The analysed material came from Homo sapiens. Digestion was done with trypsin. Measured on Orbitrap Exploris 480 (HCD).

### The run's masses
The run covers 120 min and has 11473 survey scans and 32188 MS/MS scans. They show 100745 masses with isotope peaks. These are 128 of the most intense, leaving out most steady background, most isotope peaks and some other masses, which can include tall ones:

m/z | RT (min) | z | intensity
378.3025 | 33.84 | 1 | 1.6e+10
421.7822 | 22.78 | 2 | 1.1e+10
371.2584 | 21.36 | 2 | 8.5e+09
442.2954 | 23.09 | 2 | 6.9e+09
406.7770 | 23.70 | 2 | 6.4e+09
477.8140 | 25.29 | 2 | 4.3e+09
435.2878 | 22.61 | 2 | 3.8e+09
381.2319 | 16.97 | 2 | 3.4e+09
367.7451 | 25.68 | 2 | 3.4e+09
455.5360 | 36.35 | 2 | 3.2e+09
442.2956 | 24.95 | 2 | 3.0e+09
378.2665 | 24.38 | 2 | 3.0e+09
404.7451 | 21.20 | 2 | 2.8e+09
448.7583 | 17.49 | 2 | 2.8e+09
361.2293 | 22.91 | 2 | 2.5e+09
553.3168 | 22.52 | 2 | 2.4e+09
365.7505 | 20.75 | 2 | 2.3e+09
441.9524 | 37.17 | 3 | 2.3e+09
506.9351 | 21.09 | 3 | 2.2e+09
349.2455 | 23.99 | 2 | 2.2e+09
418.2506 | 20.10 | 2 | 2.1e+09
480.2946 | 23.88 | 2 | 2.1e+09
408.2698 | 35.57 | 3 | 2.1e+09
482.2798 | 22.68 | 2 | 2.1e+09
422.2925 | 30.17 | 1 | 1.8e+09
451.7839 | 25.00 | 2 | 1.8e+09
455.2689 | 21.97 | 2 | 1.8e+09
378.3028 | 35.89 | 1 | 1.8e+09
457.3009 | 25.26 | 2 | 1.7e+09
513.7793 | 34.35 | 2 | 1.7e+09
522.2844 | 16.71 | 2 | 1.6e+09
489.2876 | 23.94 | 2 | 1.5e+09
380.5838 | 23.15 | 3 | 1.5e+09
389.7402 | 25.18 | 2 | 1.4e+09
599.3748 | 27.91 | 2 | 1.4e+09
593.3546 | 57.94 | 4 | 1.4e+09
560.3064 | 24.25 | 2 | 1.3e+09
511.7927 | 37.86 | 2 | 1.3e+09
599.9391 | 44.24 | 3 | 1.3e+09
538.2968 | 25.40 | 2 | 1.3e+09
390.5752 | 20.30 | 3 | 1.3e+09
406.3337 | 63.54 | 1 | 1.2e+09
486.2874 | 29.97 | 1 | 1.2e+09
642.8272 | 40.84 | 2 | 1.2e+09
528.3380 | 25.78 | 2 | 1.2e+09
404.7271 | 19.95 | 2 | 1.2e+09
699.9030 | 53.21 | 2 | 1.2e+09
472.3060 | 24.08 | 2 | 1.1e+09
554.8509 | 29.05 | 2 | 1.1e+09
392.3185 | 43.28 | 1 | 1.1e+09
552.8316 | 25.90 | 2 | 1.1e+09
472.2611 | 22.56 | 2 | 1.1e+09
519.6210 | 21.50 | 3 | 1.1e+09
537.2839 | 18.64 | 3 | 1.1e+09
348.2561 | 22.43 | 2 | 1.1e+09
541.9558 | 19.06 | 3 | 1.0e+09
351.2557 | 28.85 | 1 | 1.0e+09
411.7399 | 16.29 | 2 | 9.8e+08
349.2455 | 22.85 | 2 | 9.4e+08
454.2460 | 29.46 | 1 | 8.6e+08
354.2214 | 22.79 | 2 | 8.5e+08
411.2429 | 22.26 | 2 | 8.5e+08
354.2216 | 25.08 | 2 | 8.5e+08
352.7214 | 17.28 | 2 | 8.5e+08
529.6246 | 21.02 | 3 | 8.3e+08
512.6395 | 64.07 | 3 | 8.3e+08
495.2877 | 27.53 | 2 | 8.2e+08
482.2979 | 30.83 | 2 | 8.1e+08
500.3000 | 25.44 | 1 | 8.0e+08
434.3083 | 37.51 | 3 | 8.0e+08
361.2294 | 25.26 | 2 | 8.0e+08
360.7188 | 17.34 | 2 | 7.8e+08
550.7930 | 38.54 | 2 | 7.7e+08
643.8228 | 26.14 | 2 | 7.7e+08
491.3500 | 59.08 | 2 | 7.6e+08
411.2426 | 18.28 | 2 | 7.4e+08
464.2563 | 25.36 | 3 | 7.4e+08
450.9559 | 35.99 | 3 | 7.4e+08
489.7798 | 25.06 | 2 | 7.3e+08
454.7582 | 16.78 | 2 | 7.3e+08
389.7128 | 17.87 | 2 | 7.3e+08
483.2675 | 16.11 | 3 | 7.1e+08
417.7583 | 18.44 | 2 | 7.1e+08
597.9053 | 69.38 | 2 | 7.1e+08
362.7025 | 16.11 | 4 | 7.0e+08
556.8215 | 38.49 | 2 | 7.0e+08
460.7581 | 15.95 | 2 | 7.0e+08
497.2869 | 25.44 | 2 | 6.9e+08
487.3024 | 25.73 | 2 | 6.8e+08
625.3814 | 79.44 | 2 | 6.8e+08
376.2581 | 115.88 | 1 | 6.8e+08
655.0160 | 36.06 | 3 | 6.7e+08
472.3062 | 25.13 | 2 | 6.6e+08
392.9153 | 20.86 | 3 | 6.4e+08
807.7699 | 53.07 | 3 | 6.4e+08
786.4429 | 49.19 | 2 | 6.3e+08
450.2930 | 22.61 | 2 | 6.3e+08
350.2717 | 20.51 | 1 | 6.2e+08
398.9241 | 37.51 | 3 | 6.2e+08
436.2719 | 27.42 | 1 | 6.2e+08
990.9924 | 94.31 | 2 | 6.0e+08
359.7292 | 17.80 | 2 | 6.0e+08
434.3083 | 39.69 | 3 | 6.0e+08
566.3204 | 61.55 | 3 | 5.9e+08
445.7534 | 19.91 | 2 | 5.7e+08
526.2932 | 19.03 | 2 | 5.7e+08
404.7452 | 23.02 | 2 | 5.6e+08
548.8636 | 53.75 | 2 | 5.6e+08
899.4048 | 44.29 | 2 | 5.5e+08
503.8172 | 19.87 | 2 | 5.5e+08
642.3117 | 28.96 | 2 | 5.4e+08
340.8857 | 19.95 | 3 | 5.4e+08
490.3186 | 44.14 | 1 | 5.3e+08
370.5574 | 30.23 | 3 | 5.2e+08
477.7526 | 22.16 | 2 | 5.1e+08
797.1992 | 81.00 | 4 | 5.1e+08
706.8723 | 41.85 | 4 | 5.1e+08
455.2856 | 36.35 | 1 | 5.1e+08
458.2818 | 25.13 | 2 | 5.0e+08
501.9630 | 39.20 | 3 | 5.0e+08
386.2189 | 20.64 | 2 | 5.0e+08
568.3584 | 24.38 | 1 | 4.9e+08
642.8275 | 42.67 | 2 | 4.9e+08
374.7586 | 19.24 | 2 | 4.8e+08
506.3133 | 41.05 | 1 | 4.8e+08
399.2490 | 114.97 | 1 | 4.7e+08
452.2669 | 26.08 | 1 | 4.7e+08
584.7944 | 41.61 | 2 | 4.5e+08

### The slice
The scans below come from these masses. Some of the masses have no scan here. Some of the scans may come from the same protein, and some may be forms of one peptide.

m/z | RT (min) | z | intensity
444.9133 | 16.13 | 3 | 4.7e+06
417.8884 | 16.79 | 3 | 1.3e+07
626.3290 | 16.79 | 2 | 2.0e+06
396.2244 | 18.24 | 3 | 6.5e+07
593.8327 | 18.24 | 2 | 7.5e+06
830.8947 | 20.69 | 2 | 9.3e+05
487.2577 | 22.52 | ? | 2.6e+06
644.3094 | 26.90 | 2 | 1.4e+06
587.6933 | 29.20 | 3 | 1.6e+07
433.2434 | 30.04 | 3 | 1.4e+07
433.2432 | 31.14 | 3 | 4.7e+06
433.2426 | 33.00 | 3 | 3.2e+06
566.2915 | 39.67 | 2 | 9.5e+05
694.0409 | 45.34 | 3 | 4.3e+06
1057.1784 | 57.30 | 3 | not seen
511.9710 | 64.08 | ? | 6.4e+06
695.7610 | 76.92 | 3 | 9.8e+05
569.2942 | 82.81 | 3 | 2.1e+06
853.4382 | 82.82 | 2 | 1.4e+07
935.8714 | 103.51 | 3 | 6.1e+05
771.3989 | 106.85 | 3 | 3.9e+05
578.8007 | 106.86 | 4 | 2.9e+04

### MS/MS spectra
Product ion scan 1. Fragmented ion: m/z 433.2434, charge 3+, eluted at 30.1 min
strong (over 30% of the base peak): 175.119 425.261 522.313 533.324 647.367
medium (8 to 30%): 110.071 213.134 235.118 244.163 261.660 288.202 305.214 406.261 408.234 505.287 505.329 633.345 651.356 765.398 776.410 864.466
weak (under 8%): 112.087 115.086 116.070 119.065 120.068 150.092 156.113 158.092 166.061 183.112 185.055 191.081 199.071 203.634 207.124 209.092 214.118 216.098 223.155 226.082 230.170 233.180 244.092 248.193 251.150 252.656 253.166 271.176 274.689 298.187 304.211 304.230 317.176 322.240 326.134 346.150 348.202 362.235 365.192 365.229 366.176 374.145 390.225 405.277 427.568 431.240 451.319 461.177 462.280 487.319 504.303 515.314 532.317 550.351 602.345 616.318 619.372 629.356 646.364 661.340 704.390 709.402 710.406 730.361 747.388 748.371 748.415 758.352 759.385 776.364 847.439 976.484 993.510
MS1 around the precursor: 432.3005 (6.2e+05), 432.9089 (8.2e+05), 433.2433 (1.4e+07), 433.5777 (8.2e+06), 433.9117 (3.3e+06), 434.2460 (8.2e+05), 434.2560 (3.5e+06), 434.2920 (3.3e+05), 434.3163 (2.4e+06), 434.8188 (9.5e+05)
Possible identities:
#1 [TMTpro]-Q[Deamidated]VNEPHIR	99%
Source protein: Collagen alpha-1(VI) chain (COL6A1, P12109)
Ion assignments:
m/z 110.071: Imm-H
m/z 112.087: Imm-R-NH3
m/z 158.092: y1-NH3
m/z 175.119: y1
m/z 207.124: PH-CO internal
m/z 213.134: y3(2+)
m/z 214.118: VN internal
m/z 216.098: NE-CO internal
m/z 223.155: HI-CO internal
m/z 226.082: NE-H2O internal
m/z 235.118: PH internal
m/z 244.092: NE internal
m/z 251.150: HI internal
m/z 261.660: y4(2+)
m/z 271.176: y2-NH3
m/z 288.202: y2
m/z 305.214: tag ion
m/z 317.176: y5-H2O(2+)
m/z 348.202: PHI internal
m/z 406.261: a1
m/z 408.234: y3-NH3
m/z 425.261: y3
m/z 427.568: precursor-NH3(3+)
m/z 504.303: y4-H2O
m/z 505.287: y4-NH3
m/z 505.329: a2
m/z 515.314: b2-H2O
m/z 522.313: y4
m/z 533.324: b2
m/z 619.372: a3
m/z 629.356: b3-H2O
m/z 633.345: y5-H2O
m/z 647.367: b3
m/z 651.356: y5
m/z 747.388: y6-H2O
m/z 748.371: y6-NH3
m/z 748.415: a4
m/z 759.385: b4-NH3
m/z 765.398: y6
m/z 776.410: b4
m/z 847.439: y7-NH3
m/z 864.466: y7

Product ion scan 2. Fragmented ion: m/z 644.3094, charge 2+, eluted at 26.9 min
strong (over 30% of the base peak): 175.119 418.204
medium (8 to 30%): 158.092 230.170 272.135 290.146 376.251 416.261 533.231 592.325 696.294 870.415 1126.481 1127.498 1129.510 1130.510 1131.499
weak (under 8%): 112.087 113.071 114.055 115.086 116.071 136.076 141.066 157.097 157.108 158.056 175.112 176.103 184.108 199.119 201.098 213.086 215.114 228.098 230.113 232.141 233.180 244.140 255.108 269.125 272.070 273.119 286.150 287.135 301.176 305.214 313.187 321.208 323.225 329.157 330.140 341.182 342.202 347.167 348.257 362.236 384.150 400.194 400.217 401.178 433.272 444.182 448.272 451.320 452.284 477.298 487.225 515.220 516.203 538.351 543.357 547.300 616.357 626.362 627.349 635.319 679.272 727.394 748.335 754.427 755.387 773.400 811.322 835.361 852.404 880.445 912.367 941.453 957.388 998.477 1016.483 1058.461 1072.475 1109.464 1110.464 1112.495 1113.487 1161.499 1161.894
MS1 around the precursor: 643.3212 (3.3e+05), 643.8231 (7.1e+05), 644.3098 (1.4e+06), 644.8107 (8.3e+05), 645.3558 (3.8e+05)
Possible identities:
#1 [TMTpro]-ATN[Deamidated]YN[Deamidated]AGDR	99%
Source protein: Lysozyme C (LYZ, P61626)
Ion assignments:
m/z 112.087: Imm-R-NH3
m/z 136.076: Imm-Y
m/z 157.108: y1-H2O
m/z 158.092: y1-NH3
m/z 175.119: y1
m/z 272.135: y2-H2O
m/z 273.119: y2-NH3
m/z 290.146: y2
m/z 305.214: tag ion
m/z 329.157: y3-H2O
m/z 330.140: y3-NH3
m/z 347.167: y3
m/z 348.257: a1
m/z 376.251: b1
m/z 400.194: y4-H2O
m/z 401.178: y4-NH3
m/z 418.204: y4
m/z 477.298: b2
m/z 515.220: y5-H2O
m/z 516.203: y5-NH3
m/z 533.231: y5
m/z 592.325: b3
m/z 679.272: y6-NH3
m/z 696.294: y6
m/z 727.394: a4
m/z 755.387: b4
m/z 811.322: y7
m/z 852.404: b5-H2O
m/z 870.415: b5
m/z 912.367: y8
m/z 941.453: b6
m/z 998.477: b7

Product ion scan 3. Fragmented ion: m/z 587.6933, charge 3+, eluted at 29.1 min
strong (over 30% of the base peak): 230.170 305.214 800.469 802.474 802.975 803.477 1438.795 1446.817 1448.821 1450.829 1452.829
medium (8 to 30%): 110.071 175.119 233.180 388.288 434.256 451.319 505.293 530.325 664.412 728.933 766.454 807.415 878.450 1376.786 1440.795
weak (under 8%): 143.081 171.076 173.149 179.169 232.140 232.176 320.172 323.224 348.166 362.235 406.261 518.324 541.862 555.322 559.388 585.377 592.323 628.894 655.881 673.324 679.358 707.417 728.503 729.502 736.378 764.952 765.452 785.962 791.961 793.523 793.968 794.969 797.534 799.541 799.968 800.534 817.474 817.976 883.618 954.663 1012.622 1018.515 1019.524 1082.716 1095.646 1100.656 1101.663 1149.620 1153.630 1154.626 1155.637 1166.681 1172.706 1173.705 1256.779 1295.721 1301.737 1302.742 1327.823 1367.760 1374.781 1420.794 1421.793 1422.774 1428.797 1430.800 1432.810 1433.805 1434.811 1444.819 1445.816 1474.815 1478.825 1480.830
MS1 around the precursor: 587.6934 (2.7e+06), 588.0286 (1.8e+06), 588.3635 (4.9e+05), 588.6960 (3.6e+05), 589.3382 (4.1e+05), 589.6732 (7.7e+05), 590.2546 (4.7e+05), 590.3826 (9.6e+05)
Possible identities:
#1 [TMTpro]-EASSGAAK[TMTpro]K[TMTpro]	90%
Source protein: Collagen alpha-1(VI) chain (COL6A1, P12109)
Ion assignments:
m/z 305.214: tag ion
m/z 406.261: a1
m/z 434.256: b1
m/z 451.319: y1
m/z 505.293: b2
m/z 541.862: y5(2+)
m/z 585.377: y6(2+)
m/z 592.323: b3
m/z 628.894: y7(2+)
m/z 655.881: b8(2+)
m/z 664.412: y8(2+)
m/z 679.358: b4
m/z 736.378: b5
m/z 807.415: b6
m/z 878.450: b7
m/z 883.618: y2
m/z 954.663: y3
m/z 1082.716: y5
m/z 1256.779: y7
m/z 1327.823: y8

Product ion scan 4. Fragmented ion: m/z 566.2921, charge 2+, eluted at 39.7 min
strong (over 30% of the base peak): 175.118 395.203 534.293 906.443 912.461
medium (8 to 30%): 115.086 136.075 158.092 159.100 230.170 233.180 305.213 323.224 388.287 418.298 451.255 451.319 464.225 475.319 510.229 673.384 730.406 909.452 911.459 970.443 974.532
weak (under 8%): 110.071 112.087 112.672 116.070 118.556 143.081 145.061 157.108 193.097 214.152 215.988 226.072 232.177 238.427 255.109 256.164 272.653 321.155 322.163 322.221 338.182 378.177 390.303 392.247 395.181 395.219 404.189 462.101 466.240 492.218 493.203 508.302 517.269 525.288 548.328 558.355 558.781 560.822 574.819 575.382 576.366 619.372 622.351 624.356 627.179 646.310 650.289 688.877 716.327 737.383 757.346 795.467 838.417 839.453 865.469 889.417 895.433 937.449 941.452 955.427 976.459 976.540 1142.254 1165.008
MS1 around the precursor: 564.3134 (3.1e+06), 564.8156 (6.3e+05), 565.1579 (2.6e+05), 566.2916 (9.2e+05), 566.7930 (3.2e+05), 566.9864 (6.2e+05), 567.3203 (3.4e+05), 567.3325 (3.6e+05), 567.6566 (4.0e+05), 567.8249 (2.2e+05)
Possible identities:
#1 [TMTpro]-LGM[Oxidation]DGYR	99%
Source protein: Lysozyme C (LYZ, P61626)
Ion assignments:
m/z 112.087: Imm-R-NH3
m/z 136.075: Imm-Y
m/z 157.108: y1-H2O
m/z 158.092: y1-NH3
m/z 175.118: y1
m/z 305.213: tag ion
m/z 321.155: y2-NH3
m/z 338.182: y2
m/z 378.177: y3-NH3
m/z 390.303: a1
m/z 395.203: y3
m/z 418.298: b1
m/z 475.319: b2
m/z 492.218: y4-H2O
m/z 493.203: y4-NH3
m/z 510.229: y4
m/z 534.293: precursor-CH4SO(2+)
m/z 558.355: b3-CH4SO
m/z 622.351: b3
m/z 650.289: y6-CH4SO
m/z 673.384: b4-CH4SO
m/z 730.406: b5-CH4SO
m/z 737.383: b4

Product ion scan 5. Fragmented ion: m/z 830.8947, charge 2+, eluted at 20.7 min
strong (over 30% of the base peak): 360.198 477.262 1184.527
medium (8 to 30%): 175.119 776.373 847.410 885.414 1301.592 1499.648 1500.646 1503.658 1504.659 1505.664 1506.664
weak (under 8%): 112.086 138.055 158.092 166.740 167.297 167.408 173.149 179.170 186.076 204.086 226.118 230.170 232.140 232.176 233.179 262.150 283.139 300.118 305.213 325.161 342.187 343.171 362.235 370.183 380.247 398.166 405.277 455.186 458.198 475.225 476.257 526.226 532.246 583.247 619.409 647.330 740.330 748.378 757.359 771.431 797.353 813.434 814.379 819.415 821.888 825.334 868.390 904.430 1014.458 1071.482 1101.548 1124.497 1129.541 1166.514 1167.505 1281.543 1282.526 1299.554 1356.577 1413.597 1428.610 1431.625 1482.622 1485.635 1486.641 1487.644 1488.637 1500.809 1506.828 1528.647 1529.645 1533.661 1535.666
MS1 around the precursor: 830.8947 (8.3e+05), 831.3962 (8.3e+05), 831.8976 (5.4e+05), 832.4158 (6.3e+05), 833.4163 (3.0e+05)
Possible identities:
#1 [TMTpro]-GDP[Oxidation]GEAGPQGDQGR	90%
Source protein: Collagen alpha-1(VI) chain (COL6A1, P12109)
Ion assignments:
m/z 112.086: Imm-R-NH3
m/z 158.092: y1-NH3
m/z 175.119: y1
m/z 226.118: PQ internal
m/z 232.140: y2
m/z 283.139: GPQ internal
m/z 300.118: P[Oxidation]GE internal
m/z 305.213: tag ion
m/z 342.187: y3-H2O
m/z 343.171: y3-NH3
m/z 360.198: y3
m/z 362.235: b1
m/z 398.166: PQGD internal
m/z 458.198: y4-NH3
m/z 475.225: y4
m/z 477.262: b2
m/z 526.226: PQGDQ internal
m/z 532.246: y5
m/z 583.247: PQGDQG internal
m/z 647.330: b4
m/z 740.330: y7-NH3
m/z 748.378: a5
m/z 757.359: y7
m/z 776.373: b5
m/z 797.353: y8-NH3
m/z 814.379: y8
m/z 819.415: a6
m/z 821.888: precursor-H2O(2+)
m/z 847.410: b6
m/z 868.390: y9-NH3
m/z 885.414: y9
m/z 904.430: b7
m/z 1014.458: y10
m/z 1071.482: y11
m/z 1101.548: a9
m/z 1129.541: b9
m/z 1166.514: y12-H2O
m/z 1167.505: y12-NH3
m/z 1184.527: y12
m/z 1281.543: y13-H2O
m/z 1282.526: y13-NH3
m/z 1299.554: y13
m/z 1301.592: b11

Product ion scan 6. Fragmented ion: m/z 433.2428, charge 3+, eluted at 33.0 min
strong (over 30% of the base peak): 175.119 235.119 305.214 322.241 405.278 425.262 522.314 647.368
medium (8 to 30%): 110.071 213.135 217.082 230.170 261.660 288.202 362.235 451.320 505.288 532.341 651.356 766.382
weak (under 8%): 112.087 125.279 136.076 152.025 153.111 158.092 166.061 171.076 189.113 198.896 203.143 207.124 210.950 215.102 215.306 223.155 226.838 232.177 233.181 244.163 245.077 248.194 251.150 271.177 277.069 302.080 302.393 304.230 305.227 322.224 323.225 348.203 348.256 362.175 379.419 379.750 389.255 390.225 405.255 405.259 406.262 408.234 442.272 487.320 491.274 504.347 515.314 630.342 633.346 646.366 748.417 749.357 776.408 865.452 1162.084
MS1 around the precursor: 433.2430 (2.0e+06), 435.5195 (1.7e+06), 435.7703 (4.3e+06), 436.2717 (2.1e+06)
The same precursor as scan 1, but 3 min later. A modification may sit on another residue here, which would move the fragments between the two sites. Shared peaks include scan 1's b4, y1, y2, y3, y3(2+), y4, y4(2+) and y5.
Possible identities:
#1 [TMTpro]-QVN[Deamidated]EPHIR	99%
Source protein: Collagen alpha-1(VI) chain (COL6A1, P12109)
Ion assignments:
m/z 110.071: Imm-H
m/z 112.087: Imm-R-NH3
m/z 158.092: y1-NH3
m/z 175.119: y1
m/z 207.124: PH-CO internal
m/z 213.135: y3(2+)
m/z 215.102: VN[Deamidated] internal
m/z 217.082: N[Deamidated]E-CO internal
m/z 223.155: HI-CO internal
m/z 235.119: PH internal
m/z 245.077: N[Deamidated]E internal
m/z 251.150: HI internal
m/z 261.660: y4(2+)
m/z 271.177: y2-NH3
m/z 288.202: y2
m/z 305.214: tag ion
m/z 348.203: PHI internal
m/z 405.278: a1
m/z 408.234: y3-NH3
m/z 425.262: y3
m/z 504.347: a2
m/z 505.288: y4-NH3
m/z 515.314: b2-NH3
m/z 522.314: y4
m/z 532.341: b2
m/z 630.342: b3-NH3
m/z 633.346: y5-H2O
m/z 647.368: b3
m/z 651.356: y5
m/z 748.417: a4
m/z 749.357: y6-NH3
m/z 766.382: y6
m/z 776.408: b4
m/z 865.452: y7

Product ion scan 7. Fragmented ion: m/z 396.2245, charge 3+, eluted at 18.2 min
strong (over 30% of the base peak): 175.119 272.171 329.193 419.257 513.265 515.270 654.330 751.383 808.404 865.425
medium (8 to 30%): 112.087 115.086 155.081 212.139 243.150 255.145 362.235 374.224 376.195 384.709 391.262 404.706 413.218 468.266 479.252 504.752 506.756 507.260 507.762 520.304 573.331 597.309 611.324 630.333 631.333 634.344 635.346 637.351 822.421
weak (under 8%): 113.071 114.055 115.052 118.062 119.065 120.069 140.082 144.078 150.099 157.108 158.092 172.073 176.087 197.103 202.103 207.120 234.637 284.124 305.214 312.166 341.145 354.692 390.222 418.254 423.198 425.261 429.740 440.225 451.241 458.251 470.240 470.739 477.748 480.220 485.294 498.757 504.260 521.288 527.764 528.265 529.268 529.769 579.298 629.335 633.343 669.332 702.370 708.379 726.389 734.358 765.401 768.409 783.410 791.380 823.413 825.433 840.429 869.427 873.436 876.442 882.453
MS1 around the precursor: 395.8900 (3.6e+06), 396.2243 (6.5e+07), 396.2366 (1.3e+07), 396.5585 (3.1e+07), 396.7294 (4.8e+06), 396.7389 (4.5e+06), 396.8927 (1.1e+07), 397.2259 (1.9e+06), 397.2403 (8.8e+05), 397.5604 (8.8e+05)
Possible identities:
#1 [TMTpro]-GGPGERGPR	99%
Source protein: Collagen alpha-1(VI) chain (COL6A1, P12109)
Ion assignments:
m/z 112.087: Imm-R-NH3
m/z 155.081: GP internal
m/z 157.108: y1-H2O
m/z 158.092: y1-NH3
m/z 175.119: y1
m/z 234.637: y4-NH3(2+)
m/z 243.150: y4(2+)
m/z 255.145: y2-NH3
m/z 272.171: y2
m/z 284.124: PGE internal
m/z 305.214: tag ion
m/z 312.166: y3-NH3
m/z 329.193: y3
m/z 341.145: GPGE internal
m/z 362.235: b1
m/z 376.195: y7-NH3(2+)
m/z 384.709: y7(2+)
m/z 390.222: precursor-H2O(3+)
m/z 391.262: a2
m/z 404.706: y8-NH3(2+)
m/z 413.218: y8(2+)
m/z 419.257: b2
m/z 429.740: b6(2+)
m/z 440.225: PGER internal
m/z 458.251: b7(2+)
m/z 468.266: y4-NH3
m/z 485.294: y4
m/z 573.331: b4
m/z 597.309: y5-NH3
m/z 654.330: y6-NH3
m/z 702.370: b5
m/z 751.383: y7-NH3
m/z 768.409: y7
m/z 808.404: y8-NH3
m/z 825.433: y8

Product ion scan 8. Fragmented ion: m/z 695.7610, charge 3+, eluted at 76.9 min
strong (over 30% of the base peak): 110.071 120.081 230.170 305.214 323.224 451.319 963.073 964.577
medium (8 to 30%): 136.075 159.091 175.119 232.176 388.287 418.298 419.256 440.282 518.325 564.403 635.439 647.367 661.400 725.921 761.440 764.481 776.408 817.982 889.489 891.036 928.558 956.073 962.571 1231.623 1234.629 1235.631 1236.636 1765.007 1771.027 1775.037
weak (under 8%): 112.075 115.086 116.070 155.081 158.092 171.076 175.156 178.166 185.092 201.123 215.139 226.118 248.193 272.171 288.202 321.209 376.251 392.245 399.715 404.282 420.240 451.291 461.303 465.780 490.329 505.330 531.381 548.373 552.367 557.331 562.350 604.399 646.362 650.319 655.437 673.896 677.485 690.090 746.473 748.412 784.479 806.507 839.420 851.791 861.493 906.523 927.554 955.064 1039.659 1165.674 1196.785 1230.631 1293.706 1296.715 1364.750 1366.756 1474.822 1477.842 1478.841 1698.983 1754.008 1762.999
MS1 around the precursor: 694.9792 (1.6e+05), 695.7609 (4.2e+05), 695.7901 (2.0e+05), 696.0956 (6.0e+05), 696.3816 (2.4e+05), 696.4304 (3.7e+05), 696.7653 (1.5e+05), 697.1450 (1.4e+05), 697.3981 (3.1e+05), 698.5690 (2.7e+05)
Possible identities:
#1 [TMTpro]-NVQ[Deamidated]ELK[TMTpro]EAIK[TMTpro]	99%
Source protein: Collagen alpha-1(VI) chain (COL6A1, P12109)
Ion assignments:
m/z 305.214: tag ion
m/z 419.256: b1
m/z 451.319: y1
m/z 490.329: a2
m/z 518.325: b2
m/z 564.403: y2
m/z 635.439: y3
m/z 647.367: b3
m/z 655.437: y6(2+)
m/z 661.400: b6(2+)
m/z 690.090: precursor-NH3(3+)
m/z 725.921: b7(2+)
m/z 746.473: y4-H2O
m/z 748.412: a4
m/z 761.440: b8(2+)
m/z 764.481: y4
m/z 776.408: b4
m/z 784.479: y8(2+)
m/z 817.982: b9(2+)
m/z 861.493: a5
m/z 889.489: b5
m/z 1196.785: y5

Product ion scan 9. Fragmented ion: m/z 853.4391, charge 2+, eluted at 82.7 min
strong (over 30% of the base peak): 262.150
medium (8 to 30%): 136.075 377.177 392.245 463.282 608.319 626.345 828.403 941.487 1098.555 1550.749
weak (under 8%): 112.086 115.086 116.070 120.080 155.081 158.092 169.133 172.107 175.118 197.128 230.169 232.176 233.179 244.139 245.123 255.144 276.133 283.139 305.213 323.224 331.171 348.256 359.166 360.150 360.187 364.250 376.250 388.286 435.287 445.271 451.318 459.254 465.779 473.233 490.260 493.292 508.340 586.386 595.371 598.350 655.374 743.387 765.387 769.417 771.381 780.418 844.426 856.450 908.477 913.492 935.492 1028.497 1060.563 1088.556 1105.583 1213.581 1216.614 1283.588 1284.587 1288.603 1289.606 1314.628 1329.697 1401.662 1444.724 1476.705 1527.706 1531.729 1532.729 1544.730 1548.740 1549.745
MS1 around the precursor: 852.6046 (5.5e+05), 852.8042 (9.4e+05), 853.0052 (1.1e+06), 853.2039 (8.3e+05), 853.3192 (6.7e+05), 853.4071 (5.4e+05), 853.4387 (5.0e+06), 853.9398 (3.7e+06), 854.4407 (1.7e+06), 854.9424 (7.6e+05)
Possible identities:
#1 [TMTpro]-STDYGIFQIN[Deamidated]SR	99%
Source protein: Lysozyme C (LYZ, P61626)
Ion assignments:
m/z 112.086: Imm-R-NH3
m/z 120.080: Imm-F
m/z 136.075: Imm-Y
m/z 158.092: y1-NH3
m/z 175.118: y1
m/z 244.139: y2-H2O
m/z 245.123: y2-NH3
m/z 262.150: y2
m/z 276.133: FQ internal
m/z 305.213: tag ion
m/z 359.166: y3-H2O
m/z 360.150: y3-NH3
m/z 364.250: a1
m/z 377.177: y3
m/z 392.245: b1
m/z 473.233: y4-NH3
m/z 490.260: y4
m/z 493.292: b2
m/z 608.319: b3
m/z 743.387: a4
m/z 765.387: y6
m/z 771.381: b4
m/z 828.403: b5
m/z 844.426: precursor-H2O(2+)
m/z 913.492: a6
m/z 935.492: y8
m/z 941.487: b6
m/z 1060.563: a7
m/z 1088.556: b7
m/z 1098.555: y9
m/z 1213.581: y10
m/z 1216.614: b8
m/z 1314.628: y11
m/z 1329.697: b9
m/z 1444.724: b10

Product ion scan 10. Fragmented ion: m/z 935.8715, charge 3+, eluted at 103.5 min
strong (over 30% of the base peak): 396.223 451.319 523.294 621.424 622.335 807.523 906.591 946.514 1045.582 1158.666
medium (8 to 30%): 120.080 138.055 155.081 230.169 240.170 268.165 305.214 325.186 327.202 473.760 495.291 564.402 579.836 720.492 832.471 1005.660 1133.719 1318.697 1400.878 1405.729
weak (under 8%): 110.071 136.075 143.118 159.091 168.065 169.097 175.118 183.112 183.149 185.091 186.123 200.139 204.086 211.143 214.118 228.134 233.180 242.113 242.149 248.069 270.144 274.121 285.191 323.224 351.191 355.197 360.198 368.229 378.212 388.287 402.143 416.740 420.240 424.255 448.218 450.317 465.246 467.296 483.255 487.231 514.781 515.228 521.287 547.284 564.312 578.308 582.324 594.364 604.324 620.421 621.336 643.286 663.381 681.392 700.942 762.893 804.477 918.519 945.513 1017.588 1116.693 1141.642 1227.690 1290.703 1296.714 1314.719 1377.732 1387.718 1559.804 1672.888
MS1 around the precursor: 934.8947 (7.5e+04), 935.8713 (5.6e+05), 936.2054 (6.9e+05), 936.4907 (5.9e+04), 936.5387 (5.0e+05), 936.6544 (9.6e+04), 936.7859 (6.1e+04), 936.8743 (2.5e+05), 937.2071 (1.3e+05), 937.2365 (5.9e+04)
Possible identities:
#1 [TMTpro]-DTTPLNVLC[Carbamidomethyl]SPGIQVVSVGIK[TMTpro]	99%
Source protein: Collagen alpha-1(VI) chain (COL6A1, P12109)
Ion assignments:
m/z 155.081: PG internal
m/z 183.149: PL-CO internal
m/z 185.091: SP internal
m/z 186.123: NV-CO internal
m/z 200.139: LN-CO internal
m/z 211.143: PL internal
m/z 214.118: NV internal
m/z 228.134: LN internal
m/z 242.113: SPG internal
m/z 242.149: IQ internal
m/z 248.069: C[Carbamidomethyl]S internal
m/z 268.165: PGI internal
m/z 274.121: LC[Carbamidomethyl] internal
m/z 305.214: tag ion
m/z 325.186: PLN internal
m/z 327.202: LNV internal
m/z 355.197: SPGI internal
m/z 396.223: PGIQ internal
m/z 402.143: C[Carbamidomethyl]SPG internal
m/z 420.240: b1
m/z 424.255: PLNV internal
m/z 451.319: y1
m/z 487.231: NVLC[Carbamidomethyl] internal
m/z 495.291: PGIQV internal
m/z 521.287: b2
m/z 564.402: y2
m/z 594.364: PGIQVV internal
m/z 604.324: b3-H2O
m/z 621.424: y3
m/z 622.335: b3
m/z 700.942: y11(2+)
m/z 720.492: y4
m/z 804.477: a5
m/z 807.523: y5
m/z 832.471: b5
m/z 906.591: y6
m/z 918.519: a6
m/z 946.514: b6
m/z 1005.660: y7
m/z 1017.588: a7
m/z 1045.582: b7
m/z 1116.693: y8-NH3
m/z 1133.719: y8
m/z 1141.642: b8-NH3
m/z 1158.666: b8
m/z 1290.703: a9
m/z 1318.697: b9
m/z 1377.732: a10
m/z 1387.718: b10-H2O
m/z 1400.878: y11
m/z 1405.729: b10
m/z 1559.804: b12
m/z 1672.888: b13

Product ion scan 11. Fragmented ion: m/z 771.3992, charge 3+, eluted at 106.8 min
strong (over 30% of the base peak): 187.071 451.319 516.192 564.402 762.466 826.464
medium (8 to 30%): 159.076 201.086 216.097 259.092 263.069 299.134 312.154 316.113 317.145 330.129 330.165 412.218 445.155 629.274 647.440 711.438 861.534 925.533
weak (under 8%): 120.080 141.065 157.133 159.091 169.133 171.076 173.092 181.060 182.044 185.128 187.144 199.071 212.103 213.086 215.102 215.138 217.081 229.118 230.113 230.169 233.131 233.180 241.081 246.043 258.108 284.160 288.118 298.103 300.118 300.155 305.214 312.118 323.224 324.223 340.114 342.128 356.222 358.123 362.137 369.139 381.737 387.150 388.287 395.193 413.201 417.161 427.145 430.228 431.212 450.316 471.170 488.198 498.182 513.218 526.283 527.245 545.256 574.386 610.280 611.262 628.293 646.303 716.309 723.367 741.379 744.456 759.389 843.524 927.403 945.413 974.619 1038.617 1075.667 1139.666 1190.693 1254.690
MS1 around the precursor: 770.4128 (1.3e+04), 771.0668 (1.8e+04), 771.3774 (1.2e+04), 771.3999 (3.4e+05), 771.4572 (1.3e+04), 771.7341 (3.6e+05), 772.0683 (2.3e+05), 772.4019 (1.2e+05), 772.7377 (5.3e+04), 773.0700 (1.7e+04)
Possible identities:
#1 DAEEAISQTIDTIVDM[Oxidation]IK[TMTpro]	99%
Source protein: Collagen alpha-1(VI) chain (COL6A1, P12109)
Ion assignments:
m/z 157.133: AI-CO internal
m/z 159.076: a2
m/z 173.092: AE-CO internal
m/z 185.128: AI internal
m/z 187.071: b2
m/z 187.144: TI-CO internal
m/z 199.071: DT-H2O internal
m/z 201.086: AE internal
m/z 212.103: QT-H2O internal
m/z 215.102: VD internal
m/z 215.138: TI internal
m/z 216.097: SQ internal
m/z 217.081: DT internal
m/z 229.118: ID internal
m/z 230.113: QT internal
m/z 241.081: EE-H2O internal
m/z 259.092: EE internal
m/z 263.069: DM[Oxidation] internal
m/z 288.118: a3
m/z 298.103: b3-H2O
m/z 299.134: SQT-H2O internal
m/z 305.214: tag ion
m/z 312.118: AEE-H2O internal
m/z 312.154: TID-H2O internal
m/z 316.113: b3
m/z 317.145: SQT internal
m/z 324.223: y3-CH4SO(2+)
m/z 330.129: AEE internal
m/z 330.165: TID internal
m/z 356.222: y3(2+)
m/z 362.137: VDM[Oxidation] internal
m/z 417.161: a4
m/z 427.145: b4-H2O
m/z 430.228: ISQT internal
m/z 431.212: TIDT internal
m/z 445.155: b4
m/z 451.319: y1
m/z 488.198: a5
m/z 498.182: b5-H2O
m/z 516.192: b5
m/z 564.402: y2
m/z 611.262: b6-H2O
m/z 629.274: b6
m/z 647.440: y3-CH4SO
m/z 711.438: y3
m/z 716.309: b7
m/z 762.466: y4-CH4SO
m/z 826.464: y4
m/z 861.534: y5-CH4SO
m/z 925.533: y5
m/z 927.403: b9-H2O
m/z 945.413: b9
m/z 974.619: y6-CH4SO
m/z 1038.617: y6
m/z 1075.667: y7-CH4SO
m/z 1139.666: y7
m/z 1190.693: y8-CH4SO
m/z 1254.690: y8

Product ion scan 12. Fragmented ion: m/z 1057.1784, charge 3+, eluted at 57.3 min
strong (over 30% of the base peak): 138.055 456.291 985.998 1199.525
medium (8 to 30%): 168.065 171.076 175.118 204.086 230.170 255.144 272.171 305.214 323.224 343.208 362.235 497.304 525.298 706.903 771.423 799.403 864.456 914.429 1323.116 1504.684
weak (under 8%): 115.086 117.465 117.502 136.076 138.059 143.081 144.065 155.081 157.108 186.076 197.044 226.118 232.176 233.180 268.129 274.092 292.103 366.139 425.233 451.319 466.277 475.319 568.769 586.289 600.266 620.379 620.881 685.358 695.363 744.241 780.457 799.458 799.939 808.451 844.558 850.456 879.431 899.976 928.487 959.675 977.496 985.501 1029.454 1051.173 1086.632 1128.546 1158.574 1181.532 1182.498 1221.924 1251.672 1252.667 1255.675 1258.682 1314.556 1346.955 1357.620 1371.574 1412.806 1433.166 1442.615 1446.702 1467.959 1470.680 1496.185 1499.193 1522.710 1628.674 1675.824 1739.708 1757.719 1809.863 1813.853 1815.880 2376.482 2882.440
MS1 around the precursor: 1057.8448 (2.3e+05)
Possible identities:
#1 [TMTpro]-GYP[Oxidation]GLK[TMTpro]GDEGEAGDP[Oxidation]GDDNNDIAPR	75%
Source protein: Collagen alpha-1(VI) chain (COL6A1, P12109), if the peptide is right
Ion assignments:
m/z 136.076: Imm-Y
m/z 143.081: P[Oxidation]G-CO internal
m/z 157.108: y1-H2O
m/z 171.076: P[Oxidation]G internal
m/z 175.118: y1
m/z 255.144: y2-NH3
m/z 272.171: y2
m/z 305.214: tag ion
m/z 343.208: y3
m/z 362.235: b1
m/z 456.291: y4
m/z 497.304: a2
m/z 525.298: b2
m/z 600.266: y11(2+)
m/z 620.881: b6(2+)
m/z 685.358: y6
m/z 695.363: b4
m/z 706.903: b8(2+)
m/z 771.423: b9(2+)
m/z 780.457: a5
m/z 799.403: y7
m/z 799.939: b10(2+)
m/z 808.451: b5
m/z 864.456: b11(2+)
m/z 899.976: b12(2+)
m/z 914.429: y8
m/z 928.487: b13(2+)
m/z 985.998: b14(2+)
m/z 1029.454: y9
m/z 1051.173: precursor-H2O(3+)
m/z 1128.546: b17(2+)
m/z 1181.532: y20(2+)
m/z 1182.498: y11-NH3
m/z 1199.525: y11
m/z 1314.556: y12
m/z 1323.116: y23(2+)
m/z 1357.620: b21(2+)
m/z 1371.574: y13
m/z 1412.806: b8
m/z 1442.615: y14
m/z 1628.674: y16
m/z 1739.708: y17-H2O
m/z 1757.719: y17

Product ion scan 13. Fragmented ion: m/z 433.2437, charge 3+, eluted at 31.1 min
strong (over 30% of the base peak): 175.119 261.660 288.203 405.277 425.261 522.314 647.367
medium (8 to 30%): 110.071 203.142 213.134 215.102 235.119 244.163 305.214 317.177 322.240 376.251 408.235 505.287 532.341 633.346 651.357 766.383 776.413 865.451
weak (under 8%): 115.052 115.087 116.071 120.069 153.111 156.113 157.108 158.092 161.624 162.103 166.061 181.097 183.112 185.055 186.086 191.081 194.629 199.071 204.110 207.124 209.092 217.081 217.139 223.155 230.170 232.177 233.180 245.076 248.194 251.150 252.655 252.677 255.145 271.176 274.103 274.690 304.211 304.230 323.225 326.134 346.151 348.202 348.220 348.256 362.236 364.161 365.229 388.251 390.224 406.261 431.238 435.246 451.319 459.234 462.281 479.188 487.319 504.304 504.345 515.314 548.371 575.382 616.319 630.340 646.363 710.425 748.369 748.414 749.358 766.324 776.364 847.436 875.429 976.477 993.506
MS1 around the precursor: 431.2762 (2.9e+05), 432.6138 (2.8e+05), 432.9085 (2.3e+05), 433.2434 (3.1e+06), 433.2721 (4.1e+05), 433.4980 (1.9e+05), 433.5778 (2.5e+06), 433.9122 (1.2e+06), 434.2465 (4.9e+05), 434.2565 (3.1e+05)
Same precursor as scan 1. A modification may sit on another residue here, which would move the fragments between the two sites. The peaks in common include that scan's b4, y1, y2, y3, y3(2+), y4, y4(2+) and y5.
Possible identities:
#1 [TMTpro]-QVN[Deamidated]EPHIR	99%
Source protein: Collagen alpha-1(VI) chain (COL6A1, P12109)
Ion assignments:
m/z 110.071: Imm-H
m/z 157.108: y1-H2O
m/z 158.092: y1-NH3
m/z 175.119: y1
m/z 207.124: PH-CO internal
m/z 213.134: y3(2+)
m/z 215.102: VN[Deamidated] internal
m/z 217.081: N[Deamidated]E-CO internal
m/z 223.155: HI-CO internal
m/z 235.119: PH internal
m/z 245.076: N[Deamidated]E internal
m/z 251.150: HI internal
m/z 261.660: y4(2+)
m/z 271.176: y2-NH3
m/z 288.203: y2
m/z 305.214: tag ion
m/z 317.177: y5-H2O(2+)
m/z 346.151: EPH-H2O internal
m/z 348.202: PHI internal
m/z 364.161: EPH internal
m/z 405.277: a1
m/z 408.235: y3-NH3
m/z 425.261: y3
m/z 479.188: N[Deamidated]EPH internal
m/z 504.304: y4-H2O
m/z 504.345: a2
m/z 505.287: y4-NH3
m/z 515.314: b2-NH3
m/z 522.314: y4
m/z 532.341: b2
m/z 630.340: b3-NH3
m/z 633.346: y5-H2O
m/z 647.367: b3
m/z 651.357: y5
m/z 748.369: y6-H2O
m/z 748.414: a4
m/z 749.358: y6-NH3
m/z 766.383: y6
m/z 776.413: b4
m/z 847.436: y7-H2O
m/z 865.451: y7

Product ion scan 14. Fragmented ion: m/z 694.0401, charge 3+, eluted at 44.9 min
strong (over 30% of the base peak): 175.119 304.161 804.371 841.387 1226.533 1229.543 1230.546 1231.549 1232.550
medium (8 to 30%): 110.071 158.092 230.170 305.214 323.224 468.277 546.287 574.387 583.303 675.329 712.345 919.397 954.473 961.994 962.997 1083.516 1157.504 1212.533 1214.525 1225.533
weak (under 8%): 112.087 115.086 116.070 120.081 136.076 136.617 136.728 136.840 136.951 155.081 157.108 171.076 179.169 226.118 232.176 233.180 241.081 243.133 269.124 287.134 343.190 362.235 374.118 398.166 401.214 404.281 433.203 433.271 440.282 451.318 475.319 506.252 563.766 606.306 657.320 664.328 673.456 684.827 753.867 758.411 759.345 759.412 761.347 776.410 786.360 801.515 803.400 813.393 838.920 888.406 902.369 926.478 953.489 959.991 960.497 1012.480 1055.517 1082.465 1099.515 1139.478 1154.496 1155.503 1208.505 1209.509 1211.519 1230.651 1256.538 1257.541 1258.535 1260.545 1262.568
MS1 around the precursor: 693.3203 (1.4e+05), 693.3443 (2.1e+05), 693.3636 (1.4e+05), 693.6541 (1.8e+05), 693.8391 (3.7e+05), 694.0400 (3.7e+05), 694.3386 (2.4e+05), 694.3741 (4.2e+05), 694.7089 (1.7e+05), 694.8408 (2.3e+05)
Possible identities:
#1 [TMTpro]-VAVVQYSGTGQ[Deamidated]QRPER	70%
#2 [TMTpro]-VAVVQYSGTGQQ[Deamidated]RPER	15%
These differ only in where the modification sits.
Source protein: Collagen alpha-1(VI) chain (COL6A1, P12109)
Ion assignments, taking the likeliest candidate:
m/z 112.087: Imm-R-NH3
m/z 136.076: Imm-Y
m/z 157.108: y1-H2O
m/z 158.092: y1-NH3
m/z 175.119: y1
m/z 287.134: y2-NH3
m/z 304.161: y2
m/z 305.214: tag ion
m/z 343.190: y5(2+)
m/z 401.214: y3
m/z 404.281: b1
m/z 475.319: b2
m/z 506.252: y9-H2O(2+)
m/z 574.387: b3
m/z 673.456: b4
m/z 753.867: y13(2+)
m/z 801.515: b5
m/z 803.400: y14(2+)
m/z 838.920: y15(2+)
m/z 954.473: y8-H2O
m/z 1012.480: y9-NH3
m/z 1099.515: y10-NH3
m/z 1262.568: y11-NH3

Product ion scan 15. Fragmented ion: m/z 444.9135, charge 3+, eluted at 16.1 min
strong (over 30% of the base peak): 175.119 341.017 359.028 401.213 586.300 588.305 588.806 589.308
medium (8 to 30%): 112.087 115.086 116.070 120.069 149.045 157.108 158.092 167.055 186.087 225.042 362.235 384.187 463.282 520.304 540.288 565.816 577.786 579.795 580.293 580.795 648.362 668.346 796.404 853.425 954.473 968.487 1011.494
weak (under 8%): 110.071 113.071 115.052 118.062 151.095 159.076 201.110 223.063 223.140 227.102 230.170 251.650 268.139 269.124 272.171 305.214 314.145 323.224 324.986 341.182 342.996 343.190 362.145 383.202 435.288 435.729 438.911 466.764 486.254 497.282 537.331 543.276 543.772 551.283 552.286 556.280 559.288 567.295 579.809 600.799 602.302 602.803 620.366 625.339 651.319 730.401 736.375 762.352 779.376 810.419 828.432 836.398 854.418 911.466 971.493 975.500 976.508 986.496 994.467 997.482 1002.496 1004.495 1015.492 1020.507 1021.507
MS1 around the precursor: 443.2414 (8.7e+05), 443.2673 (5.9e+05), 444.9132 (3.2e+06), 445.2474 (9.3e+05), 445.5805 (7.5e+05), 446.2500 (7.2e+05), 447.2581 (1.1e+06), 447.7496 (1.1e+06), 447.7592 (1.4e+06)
Possible identities:
#1 [TMTpro]-GTGQQRPER	99%
Source protein: Collagen alpha-1(VI) chain (COL6A1, P12109)
Ion assignments:
m/z 112.087: Imm-R-NH3
m/z 157.108: y1-H2O
m/z 158.092: y1-NH3
m/z 175.119: y1
m/z 201.110: y3(2+)
m/z 305.214: tag ion
m/z 314.145: GQQ internal
m/z 343.190: y5(2+)
m/z 362.235: b1
m/z 383.202: y3-H2O
m/z 384.187: y3-NH3
m/z 401.213: y3
m/z 435.288: a2
m/z 435.729: y7(2+)
m/z 438.911: precursor-H2O(3+)
m/z 463.282: b2
m/z 466.764: b6(2+)
m/z 486.254: y8(2+)
m/z 520.304: b3
m/z 540.288: y4-NH3
m/z 579.809: b8(2+)
m/z 620.366: a4
m/z 648.362: b4
m/z 668.346: y5-NH3
m/z 796.404: y6-NH3
m/z 853.425: y7-NH3
m/z 954.473: y8-NH3
m/z 971.493: y8

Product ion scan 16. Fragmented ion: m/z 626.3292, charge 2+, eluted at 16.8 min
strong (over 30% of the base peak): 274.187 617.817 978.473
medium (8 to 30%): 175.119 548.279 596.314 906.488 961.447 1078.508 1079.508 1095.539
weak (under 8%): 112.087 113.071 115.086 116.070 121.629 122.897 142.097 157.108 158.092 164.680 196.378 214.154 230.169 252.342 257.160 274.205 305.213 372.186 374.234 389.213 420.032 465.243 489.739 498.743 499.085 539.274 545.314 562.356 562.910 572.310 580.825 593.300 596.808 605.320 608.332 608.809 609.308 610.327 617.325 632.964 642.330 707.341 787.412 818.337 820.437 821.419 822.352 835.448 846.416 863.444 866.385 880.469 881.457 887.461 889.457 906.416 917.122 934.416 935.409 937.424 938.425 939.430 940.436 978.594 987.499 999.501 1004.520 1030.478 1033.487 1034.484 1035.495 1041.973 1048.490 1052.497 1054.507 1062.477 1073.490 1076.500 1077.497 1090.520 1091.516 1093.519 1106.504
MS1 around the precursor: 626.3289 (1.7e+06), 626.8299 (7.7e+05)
Possible identities:
#1 [TMTpro]-C[Carbamidomethyl]QNRDVR	95%
Source protein: Lysozyme C (LYZ, P61626)
Ion assignments:
m/z 112.087: Imm-R-NH3
m/z 157.108: y1-H2O
m/z 158.092: y1-NH3
m/z 175.119: y1
m/z 257.160: y2-NH3
m/z 274.187: y2
m/z 305.213: tag ion
m/z 372.186: y3-NH3
m/z 389.213: y3
m/z 465.243: b1
m/z 489.739: b5(2+)
m/z 539.274: b6(2+)
m/z 545.314: y4
m/z 593.300: b2
m/z 617.325: precursor-H2O(2+)
m/z 617.817: precursor-NH3(2+)
m/z 642.330: y5-NH3
m/z 707.341: b3
m/z 787.412: y6
m/z 835.448: a4
m/z 846.416: b4-NH3
m/z 863.444: b4
m/z 961.447: b5-NH3
m/z 978.473: b5

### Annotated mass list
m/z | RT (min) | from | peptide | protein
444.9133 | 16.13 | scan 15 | [TMTpro]-GTGQQRPER | COL6A1
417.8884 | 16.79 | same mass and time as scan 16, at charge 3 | [TMTpro]-C[Carbamidomethyl]QNRDVR | LYZ
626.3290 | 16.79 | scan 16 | [TMTpro]-C[Carbamidomethyl]QNRDVR | LYZ
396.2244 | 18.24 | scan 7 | [TMTpro]-GGPGERGPR | COL6A1
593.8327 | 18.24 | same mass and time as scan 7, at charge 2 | [TMTpro]-GGPGERGPR | COL6A1
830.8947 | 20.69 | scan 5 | [TMTpro]-GDP[Oxidation]GEAGPQGDQGR | COL6A1
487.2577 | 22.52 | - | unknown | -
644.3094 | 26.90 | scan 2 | [TMTpro]-ATN[Deamidated]YN[Deamidated]AGDR | LYZ
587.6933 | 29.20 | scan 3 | [TMTpro]-EASSGAAK[TMTpro]K[TMTpro] | COL6A1
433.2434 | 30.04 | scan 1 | [TMTpro]-Q[Deamidated]VNEPHIR | COL6A1
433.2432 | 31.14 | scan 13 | [TMTpro]-QVN[Deamidated]EPHIR | COL6A1
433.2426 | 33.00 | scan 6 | [TMTpro]-QVN[Deamidated]EPHIR | COL6A1
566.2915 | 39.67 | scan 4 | [TMTpro]-LGM[Oxidation]DGYR | LYZ
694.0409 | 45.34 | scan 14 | [TMTpro]-VAVVQYSGTGQ[Deamidated]QRPER (site uncertain) | COL6A1
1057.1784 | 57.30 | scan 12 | [TMTpro]-GYP[Oxidation]GLK[TMTpro]GDEGEAGDP[Oxidation]GDDNNDIAPR (uncertain) | COL6A1, if the peptide is right
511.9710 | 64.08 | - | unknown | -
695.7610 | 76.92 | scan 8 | [TMTpro]-NVQ[Deamidated]ELK[TMTpro]EAIK[TMTpro] | COL6A1
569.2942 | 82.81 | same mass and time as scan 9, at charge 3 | [TMTpro]-STDYGIFQIN[Deamidated]SR | LYZ
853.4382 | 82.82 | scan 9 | [TMTpro]-STDYGIFQIN[Deamidated]SR | LYZ
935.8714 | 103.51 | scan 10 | [TMTpro]-DTTPLNVLC[Carbamidomethyl]SPGIQVVSVGIK[TMTpro] | COL6A1
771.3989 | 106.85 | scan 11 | DAEEAISQTIDTIVDM[Oxidation]IK[TMTpro] | COL6A1
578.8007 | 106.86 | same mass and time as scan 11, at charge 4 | DAEEAISQTIDTIVDM[Oxidation]IK[TMTpro] | COL6A1

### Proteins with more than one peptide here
- Scans 1, 3, 5, 6, 7, 8, 10, 11, 13, 14 and 15: 9 peptides of Collagen alpha-1(VI) chain (COL6A1, P12109). These scans cover residues 223-240, 425-433, 443-456, 683-692, 737-757, 873-888, 929-937 and 977-984 of its 1028 residues. Scan 12 may belong here too.
- Scans 2, 4, 9 and 16: 4 peptides of Lysozyme C (LYZ, P61626). These scans cover residues 33-39, 60-80 and 134-140 of its 148 residues.